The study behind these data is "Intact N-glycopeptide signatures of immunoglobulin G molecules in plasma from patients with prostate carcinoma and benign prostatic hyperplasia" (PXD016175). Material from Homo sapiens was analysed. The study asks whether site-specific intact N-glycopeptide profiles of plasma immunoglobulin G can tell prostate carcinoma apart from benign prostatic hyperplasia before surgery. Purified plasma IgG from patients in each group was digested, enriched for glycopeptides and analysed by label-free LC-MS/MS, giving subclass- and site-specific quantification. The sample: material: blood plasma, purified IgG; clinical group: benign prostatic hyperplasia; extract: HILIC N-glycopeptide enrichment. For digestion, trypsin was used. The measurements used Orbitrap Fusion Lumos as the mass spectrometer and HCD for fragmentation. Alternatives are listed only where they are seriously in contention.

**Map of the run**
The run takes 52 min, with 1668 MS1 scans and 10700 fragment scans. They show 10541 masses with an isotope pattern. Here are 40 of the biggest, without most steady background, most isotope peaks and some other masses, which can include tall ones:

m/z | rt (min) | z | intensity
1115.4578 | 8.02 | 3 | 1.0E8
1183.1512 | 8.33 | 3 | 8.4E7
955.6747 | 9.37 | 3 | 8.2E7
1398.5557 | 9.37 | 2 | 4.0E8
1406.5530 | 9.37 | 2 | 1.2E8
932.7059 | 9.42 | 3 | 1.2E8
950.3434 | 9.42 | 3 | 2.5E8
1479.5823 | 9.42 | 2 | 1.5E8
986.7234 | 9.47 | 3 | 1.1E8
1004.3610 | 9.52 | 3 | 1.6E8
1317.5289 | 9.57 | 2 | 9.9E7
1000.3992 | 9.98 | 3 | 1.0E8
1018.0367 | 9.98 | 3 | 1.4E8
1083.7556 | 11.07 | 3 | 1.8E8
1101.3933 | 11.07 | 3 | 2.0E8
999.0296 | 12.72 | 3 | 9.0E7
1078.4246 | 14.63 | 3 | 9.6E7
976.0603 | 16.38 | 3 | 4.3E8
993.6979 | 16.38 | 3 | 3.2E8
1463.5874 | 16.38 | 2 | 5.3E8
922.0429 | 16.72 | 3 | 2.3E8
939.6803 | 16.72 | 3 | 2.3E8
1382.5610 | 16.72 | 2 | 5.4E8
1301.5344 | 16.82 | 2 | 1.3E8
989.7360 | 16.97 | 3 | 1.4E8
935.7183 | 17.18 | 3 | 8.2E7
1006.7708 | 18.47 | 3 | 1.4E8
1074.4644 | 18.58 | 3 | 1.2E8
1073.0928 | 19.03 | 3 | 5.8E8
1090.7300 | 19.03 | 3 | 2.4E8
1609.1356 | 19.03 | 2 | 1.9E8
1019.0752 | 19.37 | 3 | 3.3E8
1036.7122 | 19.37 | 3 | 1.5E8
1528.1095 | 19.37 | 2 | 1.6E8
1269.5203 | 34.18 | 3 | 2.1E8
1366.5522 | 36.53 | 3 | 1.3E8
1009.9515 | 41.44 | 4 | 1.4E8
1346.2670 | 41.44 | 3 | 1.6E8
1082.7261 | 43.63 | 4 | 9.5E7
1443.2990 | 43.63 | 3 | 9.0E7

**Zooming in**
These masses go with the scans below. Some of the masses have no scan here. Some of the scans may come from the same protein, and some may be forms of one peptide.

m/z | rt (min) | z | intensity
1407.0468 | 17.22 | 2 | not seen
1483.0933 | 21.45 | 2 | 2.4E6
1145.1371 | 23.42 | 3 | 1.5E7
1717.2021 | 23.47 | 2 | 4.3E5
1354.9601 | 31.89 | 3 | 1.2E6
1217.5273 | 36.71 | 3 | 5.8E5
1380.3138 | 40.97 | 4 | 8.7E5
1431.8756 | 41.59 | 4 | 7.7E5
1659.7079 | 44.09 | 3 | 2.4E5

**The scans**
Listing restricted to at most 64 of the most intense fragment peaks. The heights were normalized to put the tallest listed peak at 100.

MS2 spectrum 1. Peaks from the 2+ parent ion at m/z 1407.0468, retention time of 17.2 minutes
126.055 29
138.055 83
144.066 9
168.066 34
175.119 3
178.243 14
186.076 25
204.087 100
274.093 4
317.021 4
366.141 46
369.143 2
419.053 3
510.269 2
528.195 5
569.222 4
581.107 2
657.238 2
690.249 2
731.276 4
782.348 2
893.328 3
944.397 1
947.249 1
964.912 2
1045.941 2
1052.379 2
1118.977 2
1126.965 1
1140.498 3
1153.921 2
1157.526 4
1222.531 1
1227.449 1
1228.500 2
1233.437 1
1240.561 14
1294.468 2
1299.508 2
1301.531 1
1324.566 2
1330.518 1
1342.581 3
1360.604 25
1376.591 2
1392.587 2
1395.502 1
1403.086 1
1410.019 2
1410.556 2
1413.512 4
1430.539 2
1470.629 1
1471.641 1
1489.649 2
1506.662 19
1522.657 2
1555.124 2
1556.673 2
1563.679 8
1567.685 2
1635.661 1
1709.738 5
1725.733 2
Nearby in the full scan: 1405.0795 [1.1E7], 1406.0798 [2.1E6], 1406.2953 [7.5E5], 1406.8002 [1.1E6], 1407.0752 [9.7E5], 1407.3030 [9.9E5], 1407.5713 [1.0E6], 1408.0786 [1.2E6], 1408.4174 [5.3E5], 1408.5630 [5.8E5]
Peptide call: NSEENSTFR plus an N-glycan near 1728 Da; its composition is open, taking the precursor as the M+2 isotope peak (0.90)
From: Protocadherin beta-11 (PCDHB11, Q9Y5F2)
Ions assigned:
* 138.055 = ox HexNAc fragment
* 144.066 = ox HexNAc fragment
* 168.066 = ox HexNAc-2H2O
* 175.119 = y1
* 186.076 = ox HexNAc-H2O
* 204.087 = ox HexNAc
* 366.141 = ox HexHexNAc
* 510.269 = y4
* 528.195 = ox Hex2HexNAc
* 1489.649 = Y2
* 1635.661 = Y2+Fuc

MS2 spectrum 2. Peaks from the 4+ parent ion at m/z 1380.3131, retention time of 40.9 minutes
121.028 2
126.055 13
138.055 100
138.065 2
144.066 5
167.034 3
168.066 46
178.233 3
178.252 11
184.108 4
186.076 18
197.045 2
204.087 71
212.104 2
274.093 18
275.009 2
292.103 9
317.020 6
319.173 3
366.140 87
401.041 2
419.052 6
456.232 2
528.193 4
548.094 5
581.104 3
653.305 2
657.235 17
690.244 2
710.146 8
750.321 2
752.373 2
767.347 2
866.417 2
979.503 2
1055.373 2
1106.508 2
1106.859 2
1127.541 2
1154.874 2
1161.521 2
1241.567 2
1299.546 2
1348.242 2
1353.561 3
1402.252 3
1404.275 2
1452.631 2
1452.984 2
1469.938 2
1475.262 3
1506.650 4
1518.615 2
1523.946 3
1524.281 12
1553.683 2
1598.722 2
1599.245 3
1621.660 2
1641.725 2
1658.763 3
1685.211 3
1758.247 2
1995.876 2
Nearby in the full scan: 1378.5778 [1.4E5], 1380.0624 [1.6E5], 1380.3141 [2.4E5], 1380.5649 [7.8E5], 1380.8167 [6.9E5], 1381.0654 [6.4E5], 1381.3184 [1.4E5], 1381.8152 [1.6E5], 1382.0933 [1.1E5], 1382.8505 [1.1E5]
Peptide call: no reliable match

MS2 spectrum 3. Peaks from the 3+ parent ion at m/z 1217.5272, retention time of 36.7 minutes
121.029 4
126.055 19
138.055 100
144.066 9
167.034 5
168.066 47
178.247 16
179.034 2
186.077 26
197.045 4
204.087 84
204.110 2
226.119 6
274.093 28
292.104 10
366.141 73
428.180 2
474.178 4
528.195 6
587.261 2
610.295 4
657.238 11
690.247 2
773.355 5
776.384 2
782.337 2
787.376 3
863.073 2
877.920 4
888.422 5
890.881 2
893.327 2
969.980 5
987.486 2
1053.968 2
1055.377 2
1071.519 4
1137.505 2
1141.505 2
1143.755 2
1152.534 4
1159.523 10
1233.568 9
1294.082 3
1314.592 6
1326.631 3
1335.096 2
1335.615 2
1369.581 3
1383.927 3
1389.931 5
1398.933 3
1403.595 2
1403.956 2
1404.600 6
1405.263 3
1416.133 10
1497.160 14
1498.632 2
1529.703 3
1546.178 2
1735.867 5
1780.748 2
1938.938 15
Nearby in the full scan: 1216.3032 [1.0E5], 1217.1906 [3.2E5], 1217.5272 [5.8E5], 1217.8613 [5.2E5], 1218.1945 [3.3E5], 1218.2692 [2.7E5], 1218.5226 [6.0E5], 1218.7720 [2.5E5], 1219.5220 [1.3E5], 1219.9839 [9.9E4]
Peptide call: ALPQPQN[Glycan:HexNAc4Hex5NeuAc1]VTSLLGC[Carbamidomethyl]TH at M+1 (0.90)
From: Hemopexin (HPX, P02790)
Ions assigned:
* 138.055 = ox HexNAc fragment
* 144.066 = ox HexNAc fragment
* 168.066 = ox HexNAc-2H2O
* 186.077 = ox HexNAc-H2O
* 204.087 = ox HexNAc
* 226.119 = int. PQ
* 274.093 = ox NeuAc-H2O
* 292.104 = ox NeuAc
* 366.141 = ox HexHexNAc
* 474.178 = y4
* 528.195 = ox Hex2HexNAc
* 587.261 = y5
* 657.238 = ox HexHexNAcNeuAc
* 776.384 = y14++
* 787.376 = y7
* 888.422 = y8
* 969.980 = Y1++
* 987.486 = y9
* 1071.519 = Y2++
* 1152.534 = Y3++
* 1233.568 = Y4++
* 1314.592 = Y5++
* 1326.631 = y12
* 1735.867 = Y0
* 1938.938 = Y1

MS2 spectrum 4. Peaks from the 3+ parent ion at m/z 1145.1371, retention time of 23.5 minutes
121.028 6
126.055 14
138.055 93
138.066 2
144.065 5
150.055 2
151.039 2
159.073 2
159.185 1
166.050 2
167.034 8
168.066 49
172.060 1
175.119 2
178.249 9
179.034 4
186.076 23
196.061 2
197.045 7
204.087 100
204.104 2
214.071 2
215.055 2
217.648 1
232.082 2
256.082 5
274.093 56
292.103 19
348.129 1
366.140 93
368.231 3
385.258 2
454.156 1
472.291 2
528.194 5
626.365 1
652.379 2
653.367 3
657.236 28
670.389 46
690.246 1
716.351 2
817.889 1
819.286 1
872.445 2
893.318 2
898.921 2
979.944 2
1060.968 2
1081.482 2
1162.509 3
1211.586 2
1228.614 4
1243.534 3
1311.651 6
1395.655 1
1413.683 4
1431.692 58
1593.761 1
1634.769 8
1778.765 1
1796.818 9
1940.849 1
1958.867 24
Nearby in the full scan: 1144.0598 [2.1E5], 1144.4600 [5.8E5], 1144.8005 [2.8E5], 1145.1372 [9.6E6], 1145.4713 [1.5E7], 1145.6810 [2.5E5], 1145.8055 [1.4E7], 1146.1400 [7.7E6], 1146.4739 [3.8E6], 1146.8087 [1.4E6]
Peptide call: EN[Glycan:HexNAc4Hex5NeuAc2]ISDPTSPLR (0.90)
From: Immunoglobulin J chain (JCHAIN, P01591)
Ions assigned:
* 138.055 = ox HexNAc fragment
* 144.065 = ox HexNAc fragment
* 168.066 = ox HexNAc-2H2O
* 175.119 = y1
* 186.076 = ox HexNAc-H2O
* 204.087 = ox HexNAc
* 274.093 = ox NeuAc-H2O
* 292.103 = ox NeuAc
* 366.140 = ox HexHexNAc
* 368.231 = y3-NH3
* 385.258 = y3
* 472.291 = y4
* 528.194 = ox Hex2HexNAc
* 652.379 = y6-H2O
* 653.367 = y6-NH3
* 657.236 = ox HexHexNAcNeuAc
* 670.389 = y6
* 716.351 = Y1++
* 817.889 = Y2++
* 872.445 = y8
* 898.921 = Y3++
* 979.944 = Y4++
* 1060.968 = Y5++
* 1228.614 = Y0
* 1431.692 = Y1
* 1634.769 = Y2
* 1796.818 = Y3
* 1958.867 = Y4

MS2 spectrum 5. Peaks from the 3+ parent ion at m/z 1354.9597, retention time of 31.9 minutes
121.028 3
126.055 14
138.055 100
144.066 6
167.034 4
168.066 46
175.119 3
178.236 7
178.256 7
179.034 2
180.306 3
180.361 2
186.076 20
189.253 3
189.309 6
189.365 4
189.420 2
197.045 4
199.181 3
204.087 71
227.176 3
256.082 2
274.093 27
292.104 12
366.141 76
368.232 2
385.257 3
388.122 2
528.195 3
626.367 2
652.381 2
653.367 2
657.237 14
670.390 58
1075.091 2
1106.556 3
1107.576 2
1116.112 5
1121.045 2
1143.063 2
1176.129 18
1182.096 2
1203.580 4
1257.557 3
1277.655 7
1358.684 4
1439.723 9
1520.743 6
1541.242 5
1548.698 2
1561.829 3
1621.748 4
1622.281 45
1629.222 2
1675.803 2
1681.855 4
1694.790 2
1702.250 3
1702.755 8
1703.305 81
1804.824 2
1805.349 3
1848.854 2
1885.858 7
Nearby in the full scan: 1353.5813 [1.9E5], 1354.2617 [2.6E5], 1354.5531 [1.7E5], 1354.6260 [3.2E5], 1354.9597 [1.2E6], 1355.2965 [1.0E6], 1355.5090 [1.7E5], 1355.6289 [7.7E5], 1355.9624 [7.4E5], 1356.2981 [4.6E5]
Peptide call: IIVPLNNREN[Glycan:HexNAc4Hex5NeuAc1]ISDPTSPLR at M+1 (0.90)
From: Immunoglobulin J chain (JCHAIN, P01591)
Ions assigned:
* 138.055 = ox HexNAc fragment
* 144.066 = ox HexNAc fragment
* 168.066 = ox HexNAc-2H2O
* 175.119 = y1
* 186.076 = ox HexNAc-H2O
* 199.181 = a2
* 204.087 = ox HexNAc
* 227.176 = b2
* 274.093 = ox NeuAc-H2O
* 292.104 = ox NeuAc
* 366.141 = ox HexHexNAc
* 368.232 = y3-NH3
* 385.257 = y3
* 528.195 = ox Hex2HexNAc
* 652.381 = y6-H2O
* 653.367 = y6-NH3
* 657.237 = ox HexHexNAcNeuAc
* 670.390 = y6
* 1176.129 = Y1++
* 1277.655 = Y2++
* 1358.684 = Y3++
* 1439.723 = Y4++
* 1520.743 = Y5++

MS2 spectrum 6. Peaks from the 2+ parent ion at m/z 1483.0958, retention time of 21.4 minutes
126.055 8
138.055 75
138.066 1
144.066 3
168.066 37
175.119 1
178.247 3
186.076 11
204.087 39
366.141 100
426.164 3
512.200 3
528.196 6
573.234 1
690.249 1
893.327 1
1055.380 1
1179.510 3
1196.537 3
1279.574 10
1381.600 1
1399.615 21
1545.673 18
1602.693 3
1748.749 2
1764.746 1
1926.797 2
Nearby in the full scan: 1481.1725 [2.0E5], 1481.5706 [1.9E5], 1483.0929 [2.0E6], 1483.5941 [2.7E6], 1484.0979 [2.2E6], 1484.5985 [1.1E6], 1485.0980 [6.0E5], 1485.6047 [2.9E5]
Peptide call: unassigned

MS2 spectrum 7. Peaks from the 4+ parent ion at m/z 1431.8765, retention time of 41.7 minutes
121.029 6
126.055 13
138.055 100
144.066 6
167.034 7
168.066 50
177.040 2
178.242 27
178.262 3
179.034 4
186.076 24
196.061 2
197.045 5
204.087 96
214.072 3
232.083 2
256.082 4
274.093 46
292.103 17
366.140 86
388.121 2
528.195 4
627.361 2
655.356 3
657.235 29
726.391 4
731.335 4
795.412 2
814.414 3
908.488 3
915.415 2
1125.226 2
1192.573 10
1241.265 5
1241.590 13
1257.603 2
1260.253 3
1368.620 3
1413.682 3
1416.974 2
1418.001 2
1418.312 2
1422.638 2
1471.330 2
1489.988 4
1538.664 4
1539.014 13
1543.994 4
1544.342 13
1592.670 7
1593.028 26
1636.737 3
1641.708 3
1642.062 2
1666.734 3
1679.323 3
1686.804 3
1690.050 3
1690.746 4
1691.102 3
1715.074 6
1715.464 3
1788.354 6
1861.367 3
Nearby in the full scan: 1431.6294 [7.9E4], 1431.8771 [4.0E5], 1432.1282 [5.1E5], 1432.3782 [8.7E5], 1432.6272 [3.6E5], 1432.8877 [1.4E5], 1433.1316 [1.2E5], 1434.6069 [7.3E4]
Peptide call: FSLLGHASISC[Carbamidomethyl]TVEN[Glycan:HexNAc4Hex5Fuc1NeuAc2]ETIGVWRPSPPTC[Carbamidomethyl]EK at M+1 (0.90)
From: C4b-binding protein alpha chain (C4BPA, P04003)
Ions assigned:
* 138.055 = ox HexNAc fragment
* 144.066 = ox HexNAc fragment
* 168.066 = ox HexNAc-2H2O
* 186.076 = ox HexNAc-H2O
* 204.087 = ox HexNAc
* 274.093 = ox NeuAc-H2O
* 292.103 = ox NeuAc
* 366.140 = ox HexHexNAc
* 528.195 = ox Hex2HexNAc
* 627.361 = a6
* 655.356 = b6
* 657.235 = ox HexHexNAcNeuAc
* 726.391 = b7
* 731.335 = y6
* 795.412 = b8-H2O
* 814.414 = y14++
* 908.488 = b9-H2O
* 915.415 = y8
* 1192.573 = Y1+++
* 1241.265 = Y1+Fuc+++
* 1241.590 = Y1+Fuc+++ isotope
* 1257.603 = y10
* 1260.253 = Y2+++
* 1413.682 = y12
* 1686.804 = Y0++
* 1788.354 = Y1++
* 1861.367 = Y1+Fuc++

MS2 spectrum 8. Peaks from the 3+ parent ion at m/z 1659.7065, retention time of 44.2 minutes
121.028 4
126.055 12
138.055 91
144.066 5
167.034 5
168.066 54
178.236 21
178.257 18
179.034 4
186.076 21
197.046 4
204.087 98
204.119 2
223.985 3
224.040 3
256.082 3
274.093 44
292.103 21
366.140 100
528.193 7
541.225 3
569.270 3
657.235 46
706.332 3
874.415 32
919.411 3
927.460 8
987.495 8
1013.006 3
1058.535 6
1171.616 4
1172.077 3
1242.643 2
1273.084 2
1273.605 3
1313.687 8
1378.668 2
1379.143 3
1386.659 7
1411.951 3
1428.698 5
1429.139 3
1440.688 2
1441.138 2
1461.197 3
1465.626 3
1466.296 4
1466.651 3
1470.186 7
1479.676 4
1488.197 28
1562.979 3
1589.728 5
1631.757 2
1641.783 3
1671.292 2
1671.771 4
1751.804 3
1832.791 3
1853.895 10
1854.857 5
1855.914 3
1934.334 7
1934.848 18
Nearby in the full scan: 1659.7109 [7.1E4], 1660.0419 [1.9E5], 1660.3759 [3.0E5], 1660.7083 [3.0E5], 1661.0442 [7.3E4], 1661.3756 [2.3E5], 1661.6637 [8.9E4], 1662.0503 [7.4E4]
Peptide call: N[Glycan:HexNAc4Hex5NeuAc2]ISDGFDGIPDNVDAALALPAHSYSGR (0.90)
From: Vitronectin (VTN, P04004)
Ions assigned:
* 138.055 = ox HexNAc fragment
* 144.066 = ox HexNAc fragment
* 168.066 = ox HexNAc-2H2O
* 186.076 = ox HexNAc-H2O
* 204.087 = ox HexNAc
* 274.093 = ox NeuAc-H2O
* 292.103 = ox NeuAc
* 366.140 = ox HexHexNAc
* 528.193 = ox Hex2HexNAc
* 541.225 = int. PDNVD
* 569.270 = y5
* 657.235 = ox HexHexNAcNeuAc
* 706.332 = y6
* 874.415 = y8
* 919.411 = b9
* 927.460 = y18++
* 987.495 = y9
* 1058.535 = y10
* 1171.616 = y11
* 1172.077 = y23++
* 1242.643 = y12
* 1273.084 = y25++
* 1313.687 = y13
* 1386.659 = Y0++
* 1428.698 = y14
* 1488.197 = Y1++
* 1589.728 = Y2++
* 1751.804 = Y4++
* 1832.791 = Y5++
* 1853.895 = y18

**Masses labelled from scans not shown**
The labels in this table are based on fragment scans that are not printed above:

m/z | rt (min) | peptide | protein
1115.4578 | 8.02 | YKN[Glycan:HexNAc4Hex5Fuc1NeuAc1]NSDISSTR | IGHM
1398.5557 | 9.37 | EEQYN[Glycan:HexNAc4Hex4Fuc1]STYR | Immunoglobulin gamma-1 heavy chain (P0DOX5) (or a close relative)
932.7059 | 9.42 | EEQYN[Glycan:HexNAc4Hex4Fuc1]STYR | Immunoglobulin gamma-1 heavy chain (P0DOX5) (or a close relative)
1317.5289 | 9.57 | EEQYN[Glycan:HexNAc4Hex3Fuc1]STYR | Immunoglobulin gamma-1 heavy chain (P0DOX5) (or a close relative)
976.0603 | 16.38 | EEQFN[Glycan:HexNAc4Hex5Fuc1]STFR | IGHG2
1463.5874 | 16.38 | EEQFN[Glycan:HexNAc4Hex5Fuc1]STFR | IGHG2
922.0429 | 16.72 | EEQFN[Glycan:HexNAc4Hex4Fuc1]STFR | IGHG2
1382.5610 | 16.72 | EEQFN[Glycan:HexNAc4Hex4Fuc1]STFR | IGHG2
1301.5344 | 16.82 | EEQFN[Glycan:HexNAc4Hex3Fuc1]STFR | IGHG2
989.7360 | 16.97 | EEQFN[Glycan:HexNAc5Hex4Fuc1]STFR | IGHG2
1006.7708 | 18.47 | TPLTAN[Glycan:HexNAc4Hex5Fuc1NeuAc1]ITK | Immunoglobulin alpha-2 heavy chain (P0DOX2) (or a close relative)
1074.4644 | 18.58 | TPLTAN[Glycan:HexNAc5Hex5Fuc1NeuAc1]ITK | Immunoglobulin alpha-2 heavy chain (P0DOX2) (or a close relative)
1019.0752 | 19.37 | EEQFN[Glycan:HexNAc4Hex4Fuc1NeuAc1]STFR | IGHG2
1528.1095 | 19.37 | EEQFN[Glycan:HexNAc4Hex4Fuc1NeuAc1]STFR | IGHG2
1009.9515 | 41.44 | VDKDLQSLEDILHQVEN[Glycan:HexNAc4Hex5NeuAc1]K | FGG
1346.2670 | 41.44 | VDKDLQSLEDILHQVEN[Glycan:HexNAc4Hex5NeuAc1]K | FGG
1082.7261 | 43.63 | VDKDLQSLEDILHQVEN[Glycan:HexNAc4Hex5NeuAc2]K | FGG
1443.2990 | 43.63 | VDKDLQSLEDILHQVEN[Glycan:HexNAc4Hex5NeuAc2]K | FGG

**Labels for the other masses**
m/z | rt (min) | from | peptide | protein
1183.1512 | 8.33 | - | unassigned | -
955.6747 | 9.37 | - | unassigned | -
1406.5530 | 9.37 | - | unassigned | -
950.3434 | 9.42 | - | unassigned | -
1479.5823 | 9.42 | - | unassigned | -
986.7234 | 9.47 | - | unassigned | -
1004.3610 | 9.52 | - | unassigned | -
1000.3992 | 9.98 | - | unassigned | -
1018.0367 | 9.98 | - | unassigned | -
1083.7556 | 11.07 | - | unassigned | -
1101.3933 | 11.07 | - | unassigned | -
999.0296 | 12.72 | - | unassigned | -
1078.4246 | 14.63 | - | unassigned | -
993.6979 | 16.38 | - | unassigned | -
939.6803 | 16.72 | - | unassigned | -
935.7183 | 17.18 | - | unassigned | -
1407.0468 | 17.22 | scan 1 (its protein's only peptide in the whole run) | NSEENSTFR plus an N-glycan near 1728 Da; its composition is open, taking the precursor as the M+2 isotope peak | PCDHB11 (rests on one peptide)
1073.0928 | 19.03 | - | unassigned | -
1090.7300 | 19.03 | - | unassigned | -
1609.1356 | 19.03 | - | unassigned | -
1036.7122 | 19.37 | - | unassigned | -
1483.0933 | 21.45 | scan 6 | unassigned | -
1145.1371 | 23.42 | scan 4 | EN[Glycan:HexNAc4Hex5NeuAc2]ISDPTSPLR | JCHAIN
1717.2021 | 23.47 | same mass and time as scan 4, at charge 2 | EN[Glycan:HexNAc4Hex5NeuAc2]ISDPTSPLR | JCHAIN
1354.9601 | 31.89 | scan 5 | IIVPLNNREN[Glycan:HexNAc4Hex5NeuAc1]ISDPTSPLR at M+1 | JCHAIN
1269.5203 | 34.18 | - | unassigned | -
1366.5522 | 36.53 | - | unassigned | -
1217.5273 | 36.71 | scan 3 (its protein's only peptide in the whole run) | ALPQPQN[Glycan:HexNAc4Hex5NeuAc1]VTSLLGC[Carbamidomethyl]TH at M+1 | HPX (rests on one peptide)
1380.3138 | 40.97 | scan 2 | unassigned | -
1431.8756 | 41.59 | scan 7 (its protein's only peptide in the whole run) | FSLLGHASISC[Carbamidomethyl]TVEN[Glycan:HexNAc4Hex5Fuc1NeuAc2]ETIGVWRPSPPTC[Carbamidomethyl]EK at M+1 | C4BPA (rests on one peptide)
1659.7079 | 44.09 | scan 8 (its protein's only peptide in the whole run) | N[Glycan:HexNAc4Hex5NeuAc2]ISDGFDGIPDNVDAALALPAHSYSGR | VTN (rests on one peptide)

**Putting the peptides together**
- Scans 4 and 5: 2 peptides of Immunoglobulin J chain (JCHAIN, P01591). These scans cover residues 62-80 of its 159 residues.